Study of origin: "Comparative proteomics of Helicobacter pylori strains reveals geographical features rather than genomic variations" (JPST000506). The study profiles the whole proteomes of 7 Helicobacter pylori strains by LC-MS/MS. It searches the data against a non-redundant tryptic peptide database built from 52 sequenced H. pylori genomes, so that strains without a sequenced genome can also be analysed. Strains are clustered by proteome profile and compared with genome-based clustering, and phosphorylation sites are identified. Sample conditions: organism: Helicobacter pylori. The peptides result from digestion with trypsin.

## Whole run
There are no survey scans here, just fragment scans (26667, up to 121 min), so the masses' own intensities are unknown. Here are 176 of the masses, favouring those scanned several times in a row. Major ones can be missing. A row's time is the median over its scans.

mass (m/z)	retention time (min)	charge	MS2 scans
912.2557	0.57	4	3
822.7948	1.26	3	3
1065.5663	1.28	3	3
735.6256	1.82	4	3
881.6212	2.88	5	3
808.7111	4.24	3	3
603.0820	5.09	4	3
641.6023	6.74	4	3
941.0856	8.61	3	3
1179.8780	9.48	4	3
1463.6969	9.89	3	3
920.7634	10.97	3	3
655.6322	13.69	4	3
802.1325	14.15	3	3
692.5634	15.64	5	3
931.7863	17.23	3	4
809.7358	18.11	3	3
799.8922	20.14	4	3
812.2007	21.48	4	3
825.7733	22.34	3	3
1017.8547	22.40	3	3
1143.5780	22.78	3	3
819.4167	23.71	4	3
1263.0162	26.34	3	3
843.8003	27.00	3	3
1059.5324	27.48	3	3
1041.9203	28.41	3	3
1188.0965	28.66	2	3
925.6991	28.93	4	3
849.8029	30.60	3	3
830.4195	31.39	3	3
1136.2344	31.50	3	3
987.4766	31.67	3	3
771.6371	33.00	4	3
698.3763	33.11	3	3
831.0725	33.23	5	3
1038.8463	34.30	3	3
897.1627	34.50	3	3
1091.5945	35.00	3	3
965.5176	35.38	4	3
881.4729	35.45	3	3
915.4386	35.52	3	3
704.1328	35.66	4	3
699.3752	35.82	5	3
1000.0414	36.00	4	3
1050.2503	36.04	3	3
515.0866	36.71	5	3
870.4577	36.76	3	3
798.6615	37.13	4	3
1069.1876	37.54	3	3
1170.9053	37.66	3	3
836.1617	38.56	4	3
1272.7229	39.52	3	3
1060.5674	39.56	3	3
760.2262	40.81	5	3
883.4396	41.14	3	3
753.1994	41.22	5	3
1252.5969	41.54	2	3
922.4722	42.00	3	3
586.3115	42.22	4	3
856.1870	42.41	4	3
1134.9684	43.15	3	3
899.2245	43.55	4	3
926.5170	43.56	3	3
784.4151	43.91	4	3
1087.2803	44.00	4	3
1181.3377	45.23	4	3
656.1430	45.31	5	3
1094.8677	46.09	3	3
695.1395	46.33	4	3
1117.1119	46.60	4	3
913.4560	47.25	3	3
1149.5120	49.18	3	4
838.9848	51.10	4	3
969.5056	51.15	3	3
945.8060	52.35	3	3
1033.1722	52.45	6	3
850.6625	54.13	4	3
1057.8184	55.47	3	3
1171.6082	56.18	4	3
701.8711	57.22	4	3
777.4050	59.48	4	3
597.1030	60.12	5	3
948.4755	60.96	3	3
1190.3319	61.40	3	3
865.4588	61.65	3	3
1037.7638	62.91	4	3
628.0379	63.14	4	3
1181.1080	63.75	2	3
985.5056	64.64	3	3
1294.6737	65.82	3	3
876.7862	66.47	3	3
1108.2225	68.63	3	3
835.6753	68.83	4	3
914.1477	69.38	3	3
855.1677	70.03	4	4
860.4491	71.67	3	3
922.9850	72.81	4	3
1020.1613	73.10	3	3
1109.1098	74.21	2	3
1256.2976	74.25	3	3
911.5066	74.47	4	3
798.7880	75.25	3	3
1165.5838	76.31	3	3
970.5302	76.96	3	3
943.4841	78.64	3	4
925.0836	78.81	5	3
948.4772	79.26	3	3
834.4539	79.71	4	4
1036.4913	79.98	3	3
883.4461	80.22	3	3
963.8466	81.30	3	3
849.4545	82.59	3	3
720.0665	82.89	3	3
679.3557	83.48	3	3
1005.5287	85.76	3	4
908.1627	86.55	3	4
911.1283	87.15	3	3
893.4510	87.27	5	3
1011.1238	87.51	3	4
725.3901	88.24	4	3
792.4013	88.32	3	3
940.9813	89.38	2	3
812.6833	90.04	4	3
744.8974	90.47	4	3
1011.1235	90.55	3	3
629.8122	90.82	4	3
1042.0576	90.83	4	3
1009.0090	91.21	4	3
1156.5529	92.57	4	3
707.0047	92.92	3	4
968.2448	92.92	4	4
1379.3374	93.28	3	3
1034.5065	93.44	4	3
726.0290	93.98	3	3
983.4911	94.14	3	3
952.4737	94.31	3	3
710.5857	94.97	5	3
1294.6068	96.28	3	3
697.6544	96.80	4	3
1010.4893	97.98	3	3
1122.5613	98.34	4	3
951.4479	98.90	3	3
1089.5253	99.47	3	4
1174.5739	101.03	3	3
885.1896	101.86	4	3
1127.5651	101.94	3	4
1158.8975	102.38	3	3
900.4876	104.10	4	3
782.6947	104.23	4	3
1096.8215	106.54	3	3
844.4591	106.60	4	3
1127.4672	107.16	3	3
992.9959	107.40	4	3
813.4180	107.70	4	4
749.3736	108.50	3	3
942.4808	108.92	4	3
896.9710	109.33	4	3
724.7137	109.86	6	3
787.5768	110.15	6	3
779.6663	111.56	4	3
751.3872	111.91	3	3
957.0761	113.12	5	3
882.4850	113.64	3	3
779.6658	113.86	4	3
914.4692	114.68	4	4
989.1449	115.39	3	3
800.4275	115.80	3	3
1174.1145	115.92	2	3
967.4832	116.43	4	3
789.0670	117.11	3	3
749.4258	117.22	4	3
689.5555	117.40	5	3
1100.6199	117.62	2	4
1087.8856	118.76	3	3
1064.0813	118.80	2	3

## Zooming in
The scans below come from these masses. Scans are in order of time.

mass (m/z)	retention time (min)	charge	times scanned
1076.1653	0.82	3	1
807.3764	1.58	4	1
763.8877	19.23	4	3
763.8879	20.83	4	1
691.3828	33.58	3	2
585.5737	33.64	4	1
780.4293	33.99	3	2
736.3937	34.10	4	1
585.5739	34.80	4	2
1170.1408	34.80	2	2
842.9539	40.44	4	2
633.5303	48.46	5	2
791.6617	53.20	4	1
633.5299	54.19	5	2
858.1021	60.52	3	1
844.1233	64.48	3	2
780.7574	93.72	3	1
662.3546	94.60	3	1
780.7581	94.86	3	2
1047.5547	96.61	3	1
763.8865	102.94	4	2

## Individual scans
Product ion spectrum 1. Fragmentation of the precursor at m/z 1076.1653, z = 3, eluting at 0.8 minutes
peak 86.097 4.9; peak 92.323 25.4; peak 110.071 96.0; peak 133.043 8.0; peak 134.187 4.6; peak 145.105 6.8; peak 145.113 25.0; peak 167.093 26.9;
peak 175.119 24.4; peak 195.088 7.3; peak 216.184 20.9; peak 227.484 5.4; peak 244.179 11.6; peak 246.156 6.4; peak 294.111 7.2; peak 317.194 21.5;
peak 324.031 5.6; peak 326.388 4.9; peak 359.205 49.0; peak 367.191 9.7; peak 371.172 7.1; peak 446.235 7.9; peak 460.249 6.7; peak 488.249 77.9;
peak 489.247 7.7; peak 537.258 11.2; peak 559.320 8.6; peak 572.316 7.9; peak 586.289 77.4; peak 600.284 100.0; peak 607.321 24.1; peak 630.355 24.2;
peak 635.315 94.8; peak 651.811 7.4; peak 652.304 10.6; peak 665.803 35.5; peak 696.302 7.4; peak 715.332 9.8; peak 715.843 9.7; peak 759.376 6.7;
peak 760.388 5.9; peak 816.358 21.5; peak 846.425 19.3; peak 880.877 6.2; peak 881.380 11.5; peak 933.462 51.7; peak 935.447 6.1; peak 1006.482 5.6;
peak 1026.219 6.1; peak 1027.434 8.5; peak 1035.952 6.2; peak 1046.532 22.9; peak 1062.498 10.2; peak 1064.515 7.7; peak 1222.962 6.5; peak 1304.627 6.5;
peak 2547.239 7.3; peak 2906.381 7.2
Possible peptides: {"(itraq4)-VDEFPLC(cam)GHMVSDEYEQLSSEALEAAR": 0.99}
What each peak is: 175.12 y1, 246.16 y2, 317.19 y3, 446.24 y4, 559.32 y5, 630.36 y6, 846.43 y8, 933.46 y9, 1046.53 y10, 244.18 b1, 359.21 b2, 488.25 b3, 635.32 b4, 1062.50 b8, 600.28 b9++, 665.80 b10++, 715.33 b11++, 816.36 b13++, 880.88 b14++, 216.18 a1, 460.25 a3, 607.32 a4, 167.09 internal GH-CO, 195.09 internal GH, 371.17 internal PLC(cam), 86.10 immonium L/I, 110.07 immonium H, 133.04 immonium C(cam), 881.38 b14++ isotope

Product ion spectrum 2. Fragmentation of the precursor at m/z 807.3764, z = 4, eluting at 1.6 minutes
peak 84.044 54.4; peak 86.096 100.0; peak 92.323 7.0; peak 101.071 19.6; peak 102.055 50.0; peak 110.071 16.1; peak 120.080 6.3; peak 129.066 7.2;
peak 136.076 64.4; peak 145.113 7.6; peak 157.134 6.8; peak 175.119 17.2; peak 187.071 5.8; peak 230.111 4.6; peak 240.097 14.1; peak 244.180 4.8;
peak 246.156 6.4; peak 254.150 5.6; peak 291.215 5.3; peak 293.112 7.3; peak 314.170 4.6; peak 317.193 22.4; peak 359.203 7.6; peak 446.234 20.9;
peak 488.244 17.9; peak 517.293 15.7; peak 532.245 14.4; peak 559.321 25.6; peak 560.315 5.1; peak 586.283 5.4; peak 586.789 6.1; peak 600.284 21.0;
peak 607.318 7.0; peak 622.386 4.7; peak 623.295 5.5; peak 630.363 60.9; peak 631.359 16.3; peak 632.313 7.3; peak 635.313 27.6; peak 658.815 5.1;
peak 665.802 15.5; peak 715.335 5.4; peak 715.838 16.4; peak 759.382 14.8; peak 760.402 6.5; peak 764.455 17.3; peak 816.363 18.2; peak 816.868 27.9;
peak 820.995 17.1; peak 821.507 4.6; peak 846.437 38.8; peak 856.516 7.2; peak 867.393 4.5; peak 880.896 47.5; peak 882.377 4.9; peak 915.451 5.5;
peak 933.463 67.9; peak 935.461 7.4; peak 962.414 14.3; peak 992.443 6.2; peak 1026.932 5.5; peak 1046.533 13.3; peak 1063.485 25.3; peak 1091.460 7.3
Same neutral mass as scan 1, in a different charge state. Shared peaks include scan 1's y2, y3, y4, y5, y6, y8, y9 and y10.
Possible peptides: {"(itraq4)-VDEFPLC(cam)GHMVSDEYEQLSSEALEAAR": 0.99}
What each peak is: 175.12 y1, 246.16 y2, 317.19 y3, 446.23 y4, 559.32 y5, 630.36 y6, 846.44 y8, 933.46 y9, 1046.53 y10, 244.18 b1, 359.20 b2, 488.24 b3, 635.31 b4, 600.28 b9++, 665.80 b10++, 715.34 b11++, 816.36 b13++, 880.90 b14++, 962.41 b15++, 1026.93 b16++, 915.45 y9-H2O, 607.32 a4, 293.11 internal EY, 314.17 internal EAL, 84.04 immonium E-H2O, 86.10 immonium L/I, 101.07 immonium Q, 102.06 immonium E, 110.07 immonium H, 120.08 immonium F, 136.08 immonium Y, 816.87 b13++ isotope

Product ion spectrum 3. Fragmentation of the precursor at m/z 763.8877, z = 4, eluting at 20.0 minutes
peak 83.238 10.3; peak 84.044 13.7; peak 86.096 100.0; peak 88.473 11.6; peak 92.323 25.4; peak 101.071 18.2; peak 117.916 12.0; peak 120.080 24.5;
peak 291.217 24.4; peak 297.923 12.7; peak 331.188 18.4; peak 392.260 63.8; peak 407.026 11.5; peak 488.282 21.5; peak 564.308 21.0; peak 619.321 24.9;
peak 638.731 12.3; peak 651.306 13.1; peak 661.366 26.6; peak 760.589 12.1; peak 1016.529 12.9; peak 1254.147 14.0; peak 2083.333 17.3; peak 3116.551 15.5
Possible peptides: {"(itraq4)-TELMQASLDQSVTHLM(ox)GLFEPGDTK(itraq4)": 0.80, "(itraq4)-TELM(ox)QASLDQSVTHLMGLFEPGDTK(itraq4)": 0.05}
What each peak is under the best match: 291.22 y1, 392.26 y2, 564.31 y4, 661.37 y5, 331.19 y5++, 488.28 b3, 619.32 b4, 84.04 immonium E-H2O, 86.10 immonium L/I, 101.07 immonium Q, 120.08 immonium F

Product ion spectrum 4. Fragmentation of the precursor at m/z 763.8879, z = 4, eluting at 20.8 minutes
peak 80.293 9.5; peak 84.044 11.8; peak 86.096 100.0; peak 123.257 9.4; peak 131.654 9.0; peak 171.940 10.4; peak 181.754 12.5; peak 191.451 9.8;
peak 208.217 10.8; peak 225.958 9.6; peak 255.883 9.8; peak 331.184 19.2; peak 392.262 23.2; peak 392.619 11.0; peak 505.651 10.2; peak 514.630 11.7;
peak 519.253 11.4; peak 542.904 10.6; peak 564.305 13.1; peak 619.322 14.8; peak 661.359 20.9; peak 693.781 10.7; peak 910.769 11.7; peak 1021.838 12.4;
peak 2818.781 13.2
Possible peptides: {"(itraq4)-TELMQASLDQSVTHLM(ox)GLFEPGDTK(itraq4)": 0.55}
What each peak is: 392.26 y2, 564.31 y4, 661.36 y5, 331.18 y5++, 619.32 b4, 84.04 immonium E-H2O, 86.10 immonium L/I

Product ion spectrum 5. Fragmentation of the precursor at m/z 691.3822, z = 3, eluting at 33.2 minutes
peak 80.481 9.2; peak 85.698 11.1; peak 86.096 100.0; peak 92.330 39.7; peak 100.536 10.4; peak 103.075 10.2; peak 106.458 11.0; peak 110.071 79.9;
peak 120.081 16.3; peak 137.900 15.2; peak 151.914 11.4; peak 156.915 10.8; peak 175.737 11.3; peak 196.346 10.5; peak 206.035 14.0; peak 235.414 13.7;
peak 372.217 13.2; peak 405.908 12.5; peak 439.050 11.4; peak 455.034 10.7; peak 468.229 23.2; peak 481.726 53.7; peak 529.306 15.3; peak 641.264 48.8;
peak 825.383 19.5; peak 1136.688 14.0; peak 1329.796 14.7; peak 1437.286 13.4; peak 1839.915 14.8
Possible peptides: {"(itraq4)-DEDHIAHIIELLGSIPR": 0.80}
What each peak is: 529.31 y5, 641.26 b4, 825.38 b6, 481.73 b7++, 86.10 immonium L/I, 110.07 immonium H

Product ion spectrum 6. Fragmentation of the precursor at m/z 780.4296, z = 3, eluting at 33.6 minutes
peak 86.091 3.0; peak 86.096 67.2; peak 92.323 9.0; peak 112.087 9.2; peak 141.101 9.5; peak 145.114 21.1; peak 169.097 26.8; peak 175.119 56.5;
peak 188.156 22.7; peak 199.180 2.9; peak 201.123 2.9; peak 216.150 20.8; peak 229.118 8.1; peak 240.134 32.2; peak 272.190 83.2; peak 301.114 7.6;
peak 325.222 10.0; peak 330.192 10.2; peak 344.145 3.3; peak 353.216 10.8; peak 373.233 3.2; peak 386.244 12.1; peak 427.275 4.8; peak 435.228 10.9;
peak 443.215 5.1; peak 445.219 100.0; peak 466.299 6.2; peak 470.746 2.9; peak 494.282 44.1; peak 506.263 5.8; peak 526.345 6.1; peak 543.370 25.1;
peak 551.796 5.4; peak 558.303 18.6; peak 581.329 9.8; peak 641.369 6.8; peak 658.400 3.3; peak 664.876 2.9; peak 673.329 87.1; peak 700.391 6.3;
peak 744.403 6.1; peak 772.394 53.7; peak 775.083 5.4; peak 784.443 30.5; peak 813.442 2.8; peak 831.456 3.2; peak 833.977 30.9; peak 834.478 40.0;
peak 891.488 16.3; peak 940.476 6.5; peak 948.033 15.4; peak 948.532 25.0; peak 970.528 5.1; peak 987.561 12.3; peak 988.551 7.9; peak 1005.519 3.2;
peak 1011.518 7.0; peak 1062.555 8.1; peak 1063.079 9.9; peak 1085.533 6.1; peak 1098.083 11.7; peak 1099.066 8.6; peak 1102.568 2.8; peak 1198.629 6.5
Possible peptides: {"(itraq4)-ANDIDVPAALIDSEIDVLRR": 0.99}
What each peak is: 175.12 y1, 543.37 y4, 272.19 y4++, 658.40 y5, 386.24 y6++, 987.56 y8, 494.28 y8++, 1102.57 y9, 551.80 y9++, 664.88 y11++, 700.39 y12++, 784.44 y14++, 833.98 y15++, 891.49 y16++, 948.03 y17++, 1062.56 y19++, 216.15 b1, 330.19 b2, 445.22 b3, 558.30 b4, 673.33 b5, 772.39 b6, 940.48 b8, 1011.52 b9, 427.28 y3-NH3, 526.35 y4-NH3, 641.37 y5-NH3, 970.53 y8-NH3, 1198.63 y10-NH3, 744.40 a6, 141.10 internal PA-CO, 169.10 internal PA, 201.12 internal DI-CO, 229.12 internal DI, 240.13 internal PAA, 344.15 internal DID, 353.22 internal PAAL, 443.22 internal DIDV, 466.30 internal PAALI, 581.33 internal PAALID, 86.10 immonium L/I, 112.09 immonium R-NH3, 834.48 y15++ isotope, 948.53 y17++ isotope

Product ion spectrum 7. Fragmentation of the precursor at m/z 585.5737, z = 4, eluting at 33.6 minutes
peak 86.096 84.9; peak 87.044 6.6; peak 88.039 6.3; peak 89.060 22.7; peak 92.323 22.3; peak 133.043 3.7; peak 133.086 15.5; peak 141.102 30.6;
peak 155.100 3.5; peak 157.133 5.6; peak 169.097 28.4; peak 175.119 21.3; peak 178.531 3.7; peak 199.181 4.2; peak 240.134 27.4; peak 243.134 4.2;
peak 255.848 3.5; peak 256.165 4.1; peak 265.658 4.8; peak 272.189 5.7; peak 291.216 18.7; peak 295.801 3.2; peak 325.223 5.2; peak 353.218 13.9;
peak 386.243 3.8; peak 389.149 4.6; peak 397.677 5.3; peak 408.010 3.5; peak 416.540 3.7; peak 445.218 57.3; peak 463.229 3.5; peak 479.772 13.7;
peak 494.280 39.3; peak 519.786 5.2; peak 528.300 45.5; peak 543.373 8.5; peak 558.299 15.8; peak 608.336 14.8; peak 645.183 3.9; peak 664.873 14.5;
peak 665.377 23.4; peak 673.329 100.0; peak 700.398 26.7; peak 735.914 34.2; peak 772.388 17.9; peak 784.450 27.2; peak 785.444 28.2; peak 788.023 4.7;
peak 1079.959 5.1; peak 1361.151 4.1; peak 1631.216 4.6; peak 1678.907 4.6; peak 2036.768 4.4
The same neutral mass as scan 6, in a different charge state and at about the same time. Recurring here: that scan's y1, y4, y4++, y6++, y8++, y11++, y12++ and y14++.
Possible peptides: {"(itraq4)-ANDIDVPAALIDSEIDVLRR": 0.99}
What each peak is: 175.12 y1, 543.37 y4, 272.19 y4++, 386.24 y6++, 494.28 y8++, 608.34 y10++, 664.87 y11++, 700.40 y12++, 735.91 y13++, 784.45 y14++, 445.22 b3, 558.30 b4, 673.33 b5, 772.39 b6, 141.10 internal PA-CO, 169.10 internal PA, 240.13 internal PAA, 243.13 internal EI, 256.17 internal AAL, 353.22 internal PAAL, 86.10 immonium L/I, 88.04 immonium D, 665.38 y11++ isotope

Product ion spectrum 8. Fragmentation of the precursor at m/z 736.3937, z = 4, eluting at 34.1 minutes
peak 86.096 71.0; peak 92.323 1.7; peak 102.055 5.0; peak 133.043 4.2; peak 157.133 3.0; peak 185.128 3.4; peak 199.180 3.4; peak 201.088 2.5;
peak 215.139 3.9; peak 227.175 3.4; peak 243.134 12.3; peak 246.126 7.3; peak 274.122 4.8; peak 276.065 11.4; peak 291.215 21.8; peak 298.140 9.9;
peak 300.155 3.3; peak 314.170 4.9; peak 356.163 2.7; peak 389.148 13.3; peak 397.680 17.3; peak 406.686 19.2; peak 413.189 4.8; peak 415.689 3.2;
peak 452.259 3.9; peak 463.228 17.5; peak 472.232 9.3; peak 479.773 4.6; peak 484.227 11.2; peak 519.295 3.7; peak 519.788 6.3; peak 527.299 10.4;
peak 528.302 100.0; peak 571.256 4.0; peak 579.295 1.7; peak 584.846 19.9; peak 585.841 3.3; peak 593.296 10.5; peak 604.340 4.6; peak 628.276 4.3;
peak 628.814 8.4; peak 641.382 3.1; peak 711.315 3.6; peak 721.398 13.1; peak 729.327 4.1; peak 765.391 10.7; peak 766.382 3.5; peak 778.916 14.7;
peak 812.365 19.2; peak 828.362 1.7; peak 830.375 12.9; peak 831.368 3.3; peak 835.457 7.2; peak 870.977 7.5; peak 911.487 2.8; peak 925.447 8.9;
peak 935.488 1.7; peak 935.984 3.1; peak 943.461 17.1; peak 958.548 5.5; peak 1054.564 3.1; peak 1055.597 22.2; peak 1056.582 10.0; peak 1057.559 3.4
Possible peptides: {"(itraq4)-DGNASGTPLLEALDC(cam)ILPPTRPTDK(itraq4) selected as M+3": 0.90}
What each peak is: 291.22 y1, 604.34 y4, 958.55 y7, 479.77 y7++, 1055.60 y8, 528.30 y8++, 584.85 y9++, 641.38 y10++, 721.40 y11++, 778.92 y12++, 835.46 y13++, 870.98 y14++, 935.49 y15++, 519.30 y8-H2O++, 519.79 y8-NH3++, 413.19 b3-H2O, 484.23 b4-H2O, 571.26 b5-H2O, 628.28 b6-H2O, 729.33 b7-H2O, 157.13 internal AL-CO, 185.13 internal AL, 199.18 internal LL-CO, 201.09 internal EA, 215.14 internal LE-CO, 227.18 internal LL, 243.13 internal LE, 246.13 internal C(cam)I-CO, 274.12 internal C(cam)I, 276.07 internal DC(cam), 300.16 internal ALD, 314.17 internal LEA, 389.15 internal LDC(cam), 452.26 internal PPTR, 86.10 immonium L/I, 102.06 immonium E, 133.04 immonium C(cam), 935.98 y15++ isotope

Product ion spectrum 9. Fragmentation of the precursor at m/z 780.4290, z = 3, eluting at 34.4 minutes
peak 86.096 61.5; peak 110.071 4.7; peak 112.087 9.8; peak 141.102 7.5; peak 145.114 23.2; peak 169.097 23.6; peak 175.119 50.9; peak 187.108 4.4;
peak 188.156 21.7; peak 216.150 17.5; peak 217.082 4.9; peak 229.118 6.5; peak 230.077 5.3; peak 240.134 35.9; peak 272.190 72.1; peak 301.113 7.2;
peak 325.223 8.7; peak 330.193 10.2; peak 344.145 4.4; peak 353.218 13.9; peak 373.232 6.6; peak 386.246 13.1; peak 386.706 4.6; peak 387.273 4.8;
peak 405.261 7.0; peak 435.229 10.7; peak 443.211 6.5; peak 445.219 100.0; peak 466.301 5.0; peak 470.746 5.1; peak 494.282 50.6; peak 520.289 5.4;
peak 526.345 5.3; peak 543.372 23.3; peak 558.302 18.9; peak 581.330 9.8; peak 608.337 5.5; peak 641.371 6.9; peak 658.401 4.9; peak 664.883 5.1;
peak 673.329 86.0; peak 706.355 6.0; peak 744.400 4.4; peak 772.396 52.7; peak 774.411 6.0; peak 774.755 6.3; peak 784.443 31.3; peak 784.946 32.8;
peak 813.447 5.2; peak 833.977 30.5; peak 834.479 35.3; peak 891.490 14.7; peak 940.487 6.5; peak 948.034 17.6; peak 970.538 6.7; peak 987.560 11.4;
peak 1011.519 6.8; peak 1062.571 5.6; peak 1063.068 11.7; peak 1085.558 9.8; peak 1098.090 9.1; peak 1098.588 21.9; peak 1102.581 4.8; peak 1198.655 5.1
Same neutral mass as scan 7, in a different charge state. Recurring here: scan 7's y1, y4, y4++, y6++, y8++, y10++, y11++ and y14++.
Possible peptides: {"(itraq4)-ANDIDVPAALIDSEIDVLRR": 0.99}
What each peak is: 175.12 y1, 543.37 y4, 272.19 y4++, 658.40 y5, 386.25 y6++, 987.56 y8, 494.28 y8++, 1102.58 y9, 608.34 y10++, 664.88 y11++, 784.44 y14++, 833.98 y15++, 891.49 y16++, 948.03 y17++, 1062.57 y19++, 216.15 b1, 330.19 b2, 445.22 b3, 558.30 b4, 673.33 b5, 772.40 b6, 940.49 b8, 1011.52 b9, 526.35 y4-NH3, 641.37 y5-NH3, 970.54 y8-NH3, 1085.56 y9-NH3, 1198.66 y10-NH3, 744.40 a6, 774.76 p-NH3+++, 141.10 internal PA-CO, 169.10 internal PA, 217.08 internal SE, 229.12 internal DI, 230.08 internal ND, 240.13 internal PAA, 344.15 internal DID, 353.22 internal PAAL, 443.21 internal DIDV, 466.30 internal PAALI, 581.33 internal PAALID, 86.10 immonium L/I, 112.09 immonium R-NH3, 784.95 y14++ isotope, 834.48 y15++ isotope, 1063.07 y19++ isotope

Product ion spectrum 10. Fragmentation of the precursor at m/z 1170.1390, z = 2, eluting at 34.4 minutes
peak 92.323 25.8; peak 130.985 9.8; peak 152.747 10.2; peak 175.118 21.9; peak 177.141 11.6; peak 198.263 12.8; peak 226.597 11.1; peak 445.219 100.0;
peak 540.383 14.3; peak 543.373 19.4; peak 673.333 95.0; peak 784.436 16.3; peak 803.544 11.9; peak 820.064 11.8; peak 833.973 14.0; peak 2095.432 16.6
Same neutral mass as scan 9, in a different charge state and at about the same time. The peaks in common include that scan's b3, b5, y1, y4, y14++ and y15++.
Possible peptides: {"(itraq4)-ANDIDVPAALIDSEIDVLRR": 0.90}
What each peak is: 175.12 y1, 543.37 y4, 784.44 y14++, 833.97 y15++, 445.22 b3, 673.33 b5

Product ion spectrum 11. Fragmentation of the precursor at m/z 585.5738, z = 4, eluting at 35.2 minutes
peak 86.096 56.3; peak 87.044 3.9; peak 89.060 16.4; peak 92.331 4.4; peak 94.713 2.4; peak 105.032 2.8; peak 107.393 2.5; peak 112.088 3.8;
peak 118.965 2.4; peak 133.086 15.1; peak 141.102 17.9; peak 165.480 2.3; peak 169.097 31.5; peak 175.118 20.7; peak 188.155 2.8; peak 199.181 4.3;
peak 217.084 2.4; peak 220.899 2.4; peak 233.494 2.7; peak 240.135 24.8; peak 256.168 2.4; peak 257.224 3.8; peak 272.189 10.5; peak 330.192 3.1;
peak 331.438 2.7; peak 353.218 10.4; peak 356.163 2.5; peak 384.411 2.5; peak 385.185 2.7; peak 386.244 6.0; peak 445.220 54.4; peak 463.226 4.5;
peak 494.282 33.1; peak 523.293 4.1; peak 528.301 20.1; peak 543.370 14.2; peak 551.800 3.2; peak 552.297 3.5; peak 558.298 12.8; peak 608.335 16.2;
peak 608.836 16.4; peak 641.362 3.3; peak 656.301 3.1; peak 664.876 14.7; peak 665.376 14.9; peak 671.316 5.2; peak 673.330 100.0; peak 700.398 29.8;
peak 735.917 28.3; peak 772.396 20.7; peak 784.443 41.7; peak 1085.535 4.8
Same precursor as scan 7, but 2 min later. Shared peaks include scan 7's y4++, y6++, y8++, y10++, y11++, y12++, y13++ and y14++.
Possible peptides: {"(itraq4)-ANDIDVPAALIDSEIDVLRR": 0.99}
What each peak is: 175.12 y1, 543.37 y4, 272.19 y4++, 386.24 y6++, 494.28 y8++, 551.80 y9++, 608.34 y10++, 664.88 y11++, 700.40 y12++, 735.92 y13++, 784.44 y14++, 523.29 y14+++, 330.19 b2, 445.22 b3, 558.30 b4, 673.33 b5, 772.40 b6, 641.36 y5-NH3, 656.30 b5-NH3, 141.10 internal PA-CO, 169.10 internal PA, 240.14 internal PAA, 256.17 internal AAL, 353.22 internal PAAL, 86.10 immonium L/I, 112.09 immonium R-NH3, 552.30 y9++ isotope, 608.84 y10++ isotope, 665.38 y11++ isotope

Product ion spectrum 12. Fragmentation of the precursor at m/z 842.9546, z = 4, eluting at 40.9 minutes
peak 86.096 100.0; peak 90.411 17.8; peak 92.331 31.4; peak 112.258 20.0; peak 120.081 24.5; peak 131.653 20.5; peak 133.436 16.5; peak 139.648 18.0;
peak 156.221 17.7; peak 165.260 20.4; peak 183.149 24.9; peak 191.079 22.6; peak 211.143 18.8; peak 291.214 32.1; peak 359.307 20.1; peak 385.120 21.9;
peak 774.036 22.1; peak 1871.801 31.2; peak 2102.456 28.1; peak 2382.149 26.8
Possible peptides: unidentified

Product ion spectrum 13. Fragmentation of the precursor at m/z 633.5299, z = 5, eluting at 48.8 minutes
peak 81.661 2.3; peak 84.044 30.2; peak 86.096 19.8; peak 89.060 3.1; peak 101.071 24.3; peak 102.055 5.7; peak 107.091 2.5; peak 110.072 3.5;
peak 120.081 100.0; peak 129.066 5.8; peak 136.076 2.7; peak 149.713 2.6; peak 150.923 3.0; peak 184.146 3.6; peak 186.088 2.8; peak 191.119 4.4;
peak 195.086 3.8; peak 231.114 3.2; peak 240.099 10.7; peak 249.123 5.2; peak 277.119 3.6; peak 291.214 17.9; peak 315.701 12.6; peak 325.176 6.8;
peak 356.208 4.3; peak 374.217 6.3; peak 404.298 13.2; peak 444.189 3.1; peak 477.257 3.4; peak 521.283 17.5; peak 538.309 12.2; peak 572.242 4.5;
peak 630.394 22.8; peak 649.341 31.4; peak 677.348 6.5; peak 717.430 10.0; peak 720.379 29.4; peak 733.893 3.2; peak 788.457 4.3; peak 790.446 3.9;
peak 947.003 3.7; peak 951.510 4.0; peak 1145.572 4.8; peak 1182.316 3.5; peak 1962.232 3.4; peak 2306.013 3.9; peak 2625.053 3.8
Possible peptides: {"(itraq4)-AGTFQAFEQFGQQLLAHGHYASPEIK(itraq4)": 0.99}
What each peak is: 291.21 y1, 404.30 y2, 630.39 y4, 315.70 y4++, 717.43 y5, 788.46 y6, 951.51 y7, 677.35 y11++, 733.89 y12++, 790.45 y13++, 947.00 y16++, 374.22 b3, 521.28 b4, 649.34 b5, 720.38 b6, 356.21 b3-H2O, 186.09 internal GQ, 195.09 internal HG, 231.11 internal TF-H2O, 249.12 internal TF, 277.12 internal FE, 84.04 immonium E-H2O, 86.10 immonium L/I, 101.07 immonium Q, 102.06 immonium E, 110.07 immonium H, 120.08 immonium F, 136.08 immonium Y

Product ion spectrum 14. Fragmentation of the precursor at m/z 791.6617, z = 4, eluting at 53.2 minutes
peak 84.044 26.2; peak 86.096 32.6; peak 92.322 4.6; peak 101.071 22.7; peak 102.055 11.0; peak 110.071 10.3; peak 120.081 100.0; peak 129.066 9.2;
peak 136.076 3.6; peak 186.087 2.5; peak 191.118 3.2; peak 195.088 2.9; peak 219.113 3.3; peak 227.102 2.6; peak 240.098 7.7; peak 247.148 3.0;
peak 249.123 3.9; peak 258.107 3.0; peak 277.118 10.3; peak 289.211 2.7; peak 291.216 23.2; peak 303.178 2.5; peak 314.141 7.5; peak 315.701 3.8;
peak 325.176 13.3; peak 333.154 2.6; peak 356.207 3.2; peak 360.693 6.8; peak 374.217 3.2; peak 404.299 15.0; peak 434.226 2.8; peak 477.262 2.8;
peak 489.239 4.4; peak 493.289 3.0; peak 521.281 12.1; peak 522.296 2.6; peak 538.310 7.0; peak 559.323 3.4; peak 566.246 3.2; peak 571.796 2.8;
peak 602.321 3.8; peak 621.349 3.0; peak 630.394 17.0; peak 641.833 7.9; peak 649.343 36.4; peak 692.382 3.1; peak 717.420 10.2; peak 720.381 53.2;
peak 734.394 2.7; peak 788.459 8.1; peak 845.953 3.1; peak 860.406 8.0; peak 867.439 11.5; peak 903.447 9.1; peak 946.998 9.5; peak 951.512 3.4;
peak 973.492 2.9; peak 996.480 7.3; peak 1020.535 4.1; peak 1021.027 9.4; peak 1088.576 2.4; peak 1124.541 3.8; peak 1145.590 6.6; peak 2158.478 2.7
Same neutral mass as scan 13, at another charge, but 4 min later. Shared peaks include scan 13's y1, y2, y4, y4++, y5, y6, y7 and y16++.
Possible peptides: {"(itraq4)-AGTFQAFEQFGQQLLAHGHYASPEIK(itraq4)": 0.99}
What each peak is: 291.22 y1, 404.30 y2, 630.39 y4, 315.70 y4++, 717.42 y5, 788.46 y6, 951.51 y7, 1088.58 y8, 1145.59 y9, 641.83 y10++, 947.00 y16++, 1020.54 y17++, 374.22 b3, 521.28 b4, 649.34 b5, 720.38 b6, 867.44 b7, 996.48 b8, 1124.54 b9, 845.95 y14-NH3++, 356.21 b3-H2O, 493.29 a4, 692.38 a6, 186.09 internal GQ, 191.12 internal AF-CO, 195.09 internal HG, 219.11 internal AF, 227.10 internal PE, 240.10 internal EQ-H2O, 249.12 internal TF, 258.11 internal EQ, 277.12 internal FE, 314.14 internal GQQ, 333.15 internal QFG, 84.04 immonium E-H2O, 86.10 immonium L/I, 101.07 immonium Q, 102.06 immonium E, 110.07 immonium H, 120.08 immonium F, 136.08 immonium Y

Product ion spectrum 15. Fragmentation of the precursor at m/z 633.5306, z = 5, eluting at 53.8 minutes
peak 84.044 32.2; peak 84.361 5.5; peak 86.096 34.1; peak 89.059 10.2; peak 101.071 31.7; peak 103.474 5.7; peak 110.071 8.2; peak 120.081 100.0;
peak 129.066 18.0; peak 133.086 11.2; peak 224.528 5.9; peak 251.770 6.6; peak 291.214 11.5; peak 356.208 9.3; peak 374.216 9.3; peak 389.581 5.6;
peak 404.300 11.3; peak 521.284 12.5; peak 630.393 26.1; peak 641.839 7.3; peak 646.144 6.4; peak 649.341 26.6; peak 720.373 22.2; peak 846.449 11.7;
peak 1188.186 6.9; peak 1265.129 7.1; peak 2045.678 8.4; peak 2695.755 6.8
Same neutral mass as scan 14, at another charge. Shared peaks include that scan's b3, b4, b5, b6, y1, y2, y4 and y10++.
Possible peptides: {"(itraq4)-AGTFQAFEQFGQQLLAHGHYASPEIK(itraq4)": 0.90}
What each peak is: 291.21 y1, 404.30 y2, 630.39 y4, 641.84 y10++, 374.22 b3, 521.28 b4, 649.34 b5, 720.37 b6, 356.21 b3-H2O, 84.04 immonium E-H2O, 86.10 immonium L/I, 101.07 immonium Q, 110.07 immonium H, 120.08 immonium F

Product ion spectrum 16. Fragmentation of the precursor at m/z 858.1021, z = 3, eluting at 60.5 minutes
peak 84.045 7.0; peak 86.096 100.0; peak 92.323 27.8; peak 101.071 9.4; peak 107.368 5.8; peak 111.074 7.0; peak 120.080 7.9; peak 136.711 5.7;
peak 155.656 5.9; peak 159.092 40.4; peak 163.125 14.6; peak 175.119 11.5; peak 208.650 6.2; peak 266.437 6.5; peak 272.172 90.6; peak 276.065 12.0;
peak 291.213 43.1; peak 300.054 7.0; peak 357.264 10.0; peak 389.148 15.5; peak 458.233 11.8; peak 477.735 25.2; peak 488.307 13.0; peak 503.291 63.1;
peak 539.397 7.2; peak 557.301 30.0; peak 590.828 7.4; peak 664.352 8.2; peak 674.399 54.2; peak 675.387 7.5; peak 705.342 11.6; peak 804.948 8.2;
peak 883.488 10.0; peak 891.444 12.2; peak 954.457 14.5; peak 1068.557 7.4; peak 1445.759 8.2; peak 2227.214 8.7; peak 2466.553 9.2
Possible peptides: {"(itraq4)-PTDVPDQGLLC(cam)DLLWSDPDK(itraq4)": 0.90}
What each peak is: 291.21 y1, 503.29 y3, 705.34 y5, 458.23 b3, 557.30 b4, 954.46 b8, 276.07 internal C(cam)D, 389.15 internal LC(cam)D, 84.05 immonium Q-NH3, 86.10 immonium L/I, 101.07 immonium Q, 159.09 immonium W

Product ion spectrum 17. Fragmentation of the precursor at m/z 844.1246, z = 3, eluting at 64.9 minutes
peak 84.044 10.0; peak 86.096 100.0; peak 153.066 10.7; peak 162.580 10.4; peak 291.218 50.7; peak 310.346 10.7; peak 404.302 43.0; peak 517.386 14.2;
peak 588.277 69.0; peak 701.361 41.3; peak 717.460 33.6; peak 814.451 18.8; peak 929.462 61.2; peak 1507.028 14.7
Possible peptides: {"(itraq4)-ADEQILDIGDASAQELAEILK(itraq4)": 0.90}
What each peak is: 291.22 y1, 404.30 y2, 517.39 y3, 717.46 y5, 588.28 b4, 701.36 b5, 814.45 b6, 929.46 b7, 84.04 immonium E-H2O, 86.10 immonium L/I

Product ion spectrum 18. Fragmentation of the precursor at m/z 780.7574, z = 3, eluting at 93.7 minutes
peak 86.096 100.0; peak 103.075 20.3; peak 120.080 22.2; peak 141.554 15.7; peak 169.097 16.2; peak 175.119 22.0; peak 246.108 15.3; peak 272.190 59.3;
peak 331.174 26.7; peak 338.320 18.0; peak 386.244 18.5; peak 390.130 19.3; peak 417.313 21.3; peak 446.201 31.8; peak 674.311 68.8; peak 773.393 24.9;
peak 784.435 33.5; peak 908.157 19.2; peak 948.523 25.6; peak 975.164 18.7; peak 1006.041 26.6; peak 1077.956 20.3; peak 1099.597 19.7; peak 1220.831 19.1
Relative to scan 6, the neutral mass is about 0.98 Da heavier. Shared peaks include that scan's y1, y4++ and y6++. Moved by the same mass: that scan's b2 to 331.17, b3 to 446.20, b5 to 674.31.
Possible peptides: {"(itraq4)-AN(deam)DIDVPAALIDSEIDVLRR": 0.90}
What each peak is: 175.12 y1, 272.19 y4++, 386.24 y6++, 331.17 b2, 446.20 b3, 674.31 b5, 169.10 internal PA, 86.10 immonium L/I

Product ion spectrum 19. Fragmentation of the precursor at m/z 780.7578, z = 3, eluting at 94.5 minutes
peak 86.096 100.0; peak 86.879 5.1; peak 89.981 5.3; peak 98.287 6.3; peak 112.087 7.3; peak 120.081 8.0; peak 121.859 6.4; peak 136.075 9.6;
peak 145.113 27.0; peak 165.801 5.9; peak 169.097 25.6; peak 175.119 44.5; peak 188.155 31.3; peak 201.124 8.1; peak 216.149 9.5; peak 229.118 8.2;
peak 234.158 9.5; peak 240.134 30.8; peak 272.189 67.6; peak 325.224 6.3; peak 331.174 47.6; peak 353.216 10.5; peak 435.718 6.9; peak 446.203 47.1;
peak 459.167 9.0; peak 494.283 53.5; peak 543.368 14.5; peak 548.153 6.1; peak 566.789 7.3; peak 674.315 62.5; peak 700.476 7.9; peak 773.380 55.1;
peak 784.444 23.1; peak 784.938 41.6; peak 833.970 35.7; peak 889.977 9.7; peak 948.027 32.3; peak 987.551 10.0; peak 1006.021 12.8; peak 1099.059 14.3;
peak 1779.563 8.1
The same precursor as scan 18. Shared peaks include scan 18's b2, b3, b5, y1 and y4++.
Possible peptides: {"(itraq4)-AN(deam)DIDVPAALIDSEIDVLRR": 0.90}
What each peak is: 175.12 y1, 543.37 y4, 272.19 y4++, 987.55 y8, 494.28 y8++, 784.44 y14++, 833.97 y15++, 948.03 y17++, 216.15 b1, 331.17 b2, 446.20 b3, 674.32 b5, 773.38 b6, 188.16 a1, 169.10 internal PA, 201.12 internal DI-CO, 229.12 internal DI, 240.13 internal PAA, 353.22 internal PAAL, 86.10 immonium L/I, 112.09 immonium R-NH3

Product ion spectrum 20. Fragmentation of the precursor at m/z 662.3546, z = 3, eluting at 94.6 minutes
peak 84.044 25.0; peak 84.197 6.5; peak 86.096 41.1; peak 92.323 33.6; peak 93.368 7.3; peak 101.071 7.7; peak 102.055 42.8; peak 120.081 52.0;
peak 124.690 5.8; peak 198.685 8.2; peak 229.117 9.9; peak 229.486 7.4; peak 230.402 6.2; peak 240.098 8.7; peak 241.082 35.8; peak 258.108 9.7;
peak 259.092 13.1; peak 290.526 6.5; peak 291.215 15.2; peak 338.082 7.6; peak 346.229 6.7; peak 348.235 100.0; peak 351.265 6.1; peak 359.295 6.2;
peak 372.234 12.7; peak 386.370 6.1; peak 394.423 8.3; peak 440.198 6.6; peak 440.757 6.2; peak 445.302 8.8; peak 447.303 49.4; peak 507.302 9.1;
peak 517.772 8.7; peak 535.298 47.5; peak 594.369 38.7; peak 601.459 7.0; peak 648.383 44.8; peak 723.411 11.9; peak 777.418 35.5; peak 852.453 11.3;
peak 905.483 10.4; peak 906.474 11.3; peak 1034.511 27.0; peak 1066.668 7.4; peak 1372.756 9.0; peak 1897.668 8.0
Possible peptides: {"(itraq4)-VQYLEQEVEEFVGK(itraq4)": 0.99}
What each peak is: 291.22 y1, 348.24 y2, 447.30 y3, 594.37 y4, 723.41 y5, 852.45 y6, 372.23 b2, 535.30 b3, 648.38 b4, 777.42 b5, 905.48 b6, 1034.51 b7, 507.30 a3, 229.12 internal EV, 240.10 internal EQ-H2O, 241.08 internal EE-H2O, 258.11 internal EQ, 259.09 internal EE, 84.04 immonium E-H2O, 86.10 immonium L/I, 101.07 immonium Q, 102.06 immonium E, 120.08 immonium F

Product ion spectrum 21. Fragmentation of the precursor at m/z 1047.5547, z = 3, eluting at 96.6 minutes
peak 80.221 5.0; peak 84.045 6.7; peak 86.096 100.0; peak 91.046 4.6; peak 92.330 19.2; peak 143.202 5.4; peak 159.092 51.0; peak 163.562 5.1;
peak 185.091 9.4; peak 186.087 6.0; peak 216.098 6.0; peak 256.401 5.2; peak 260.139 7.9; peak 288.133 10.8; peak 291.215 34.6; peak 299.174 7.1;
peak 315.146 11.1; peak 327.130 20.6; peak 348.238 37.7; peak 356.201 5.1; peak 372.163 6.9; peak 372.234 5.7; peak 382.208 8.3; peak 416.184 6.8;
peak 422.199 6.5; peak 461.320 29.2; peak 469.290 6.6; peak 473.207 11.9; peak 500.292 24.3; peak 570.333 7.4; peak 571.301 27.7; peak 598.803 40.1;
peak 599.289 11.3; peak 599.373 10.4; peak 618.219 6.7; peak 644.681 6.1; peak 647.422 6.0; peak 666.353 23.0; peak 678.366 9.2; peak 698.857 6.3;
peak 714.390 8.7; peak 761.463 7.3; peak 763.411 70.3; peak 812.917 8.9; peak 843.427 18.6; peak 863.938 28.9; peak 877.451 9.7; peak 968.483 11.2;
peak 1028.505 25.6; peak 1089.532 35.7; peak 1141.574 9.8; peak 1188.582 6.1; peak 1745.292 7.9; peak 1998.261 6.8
Possible peptides: {"(itraq4)-NIQVDEANLLTWQGLIVPDNPPYDK(itraq4)": 0.99}
What each peak is: 291.22 y1, 666.35 y4, 763.41 y5, 382.21 y5++, 877.45 y6, 1089.53 y8, 1188.58 y9, 372.23 b2, 500.29 b3, 599.37 b4, 714.39 b5, 843.43 b6, 1028.51 b8, 186.09 internal AN, 260.14 internal TW-CO, 288.13 internal TW, 315.15 internal WQ, 327.13 internal PDN, 372.16 internal WQG, 84.05 immonium E-H2O, 86.10 immonium L/I, 159.09 immonium W

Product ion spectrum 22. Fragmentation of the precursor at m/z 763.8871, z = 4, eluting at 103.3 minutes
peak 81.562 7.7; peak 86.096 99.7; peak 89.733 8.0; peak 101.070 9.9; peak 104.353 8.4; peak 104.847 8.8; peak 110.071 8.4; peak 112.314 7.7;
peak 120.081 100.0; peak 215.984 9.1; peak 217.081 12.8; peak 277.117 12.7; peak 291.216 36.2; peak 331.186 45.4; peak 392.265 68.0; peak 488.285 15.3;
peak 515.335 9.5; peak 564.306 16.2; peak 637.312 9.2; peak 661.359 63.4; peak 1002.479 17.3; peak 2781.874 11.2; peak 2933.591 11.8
Possible peptides: {"(itraq4)-TELM(ox)QASLDQSVTHLMGLFEPGDTK(itraq4)": 0.45, "(itraq4)-TELMQASLDQSVTHLM(ox)GLFEPGDTK(itraq4)": 0.15}
What each peak is under the best match: 291.22 y1, 392.27 y2, 564.31 y4, 661.36 y5, 331.19 y5++, 488.29 b3, 217.08 internal DT, 277.12 internal FE, 86.10 immonium L/I, 101.07 immonium Q, 110.07 immonium H, 120.08 immonium F

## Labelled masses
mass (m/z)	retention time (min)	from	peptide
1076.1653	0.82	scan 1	(itraq4)-VDEFPLC(cam)GHMVSDEYEQLSSEALEAAR
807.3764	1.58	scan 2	(itraq4)-VDEFPLC(cam)GHMVSDEYEQLSSEALEAAR
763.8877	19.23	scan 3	(itraq4)-TELMQASLDQSVTHLM(ox)GLFEPGDTK(itraq4) (site uncertain)
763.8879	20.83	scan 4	(itraq4)-TELMQASLDQSVTHLM(ox)GLFEPGDTK(itraq4) (uncertain)
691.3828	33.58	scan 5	(itraq4)-DEDHIAHIIELLGSIPR (uncertain)
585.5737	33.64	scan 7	(itraq4)-ANDIDVPAALIDSEIDVLRR
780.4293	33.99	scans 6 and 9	(itraq4)-ANDIDVPAALIDSEIDVLRR
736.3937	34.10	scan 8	(itraq4)-DGNASGTPLLEALDC(cam)ILPPTRPTDK(itraq4) selected as M+3
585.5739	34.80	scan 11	(itraq4)-ANDIDVPAALIDSEIDVLRR
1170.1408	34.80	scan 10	(itraq4)-ANDIDVPAALIDSEIDVLRR
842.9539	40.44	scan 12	unlabelled
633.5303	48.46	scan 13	(itraq4)-AGTFQAFEQFGQQLLAHGHYASPEIK(itraq4)
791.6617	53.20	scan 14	(itraq4)-AGTFQAFEQFGQQLLAHGHYASPEIK(itraq4)
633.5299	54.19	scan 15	(itraq4)-AGTFQAFEQFGQQLLAHGHYASPEIK(itraq4)
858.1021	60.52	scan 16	(itraq4)-PTDVPDQGLLC(cam)DLLWSDPDK(itraq4)
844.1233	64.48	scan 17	(itraq4)-ADEQILDIGDASAQELAEILK(itraq4)
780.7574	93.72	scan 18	(itraq4)-AN(deam)DIDVPAALIDSEIDVLRR
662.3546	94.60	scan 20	(itraq4)-VQYLEQEVEEFVGK(itraq4)
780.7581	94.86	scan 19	(itraq4)-AN(deam)DIDVPAALIDSEIDVLRR
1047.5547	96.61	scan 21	(itraq4)-NIQVDEANLLTWQGLIVPDNPPYDK(itraq4)
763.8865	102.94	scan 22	(itraq4)-TELM(ox)QASLDQSVTHLMGLFEPGDTK(itraq4) (only a guess)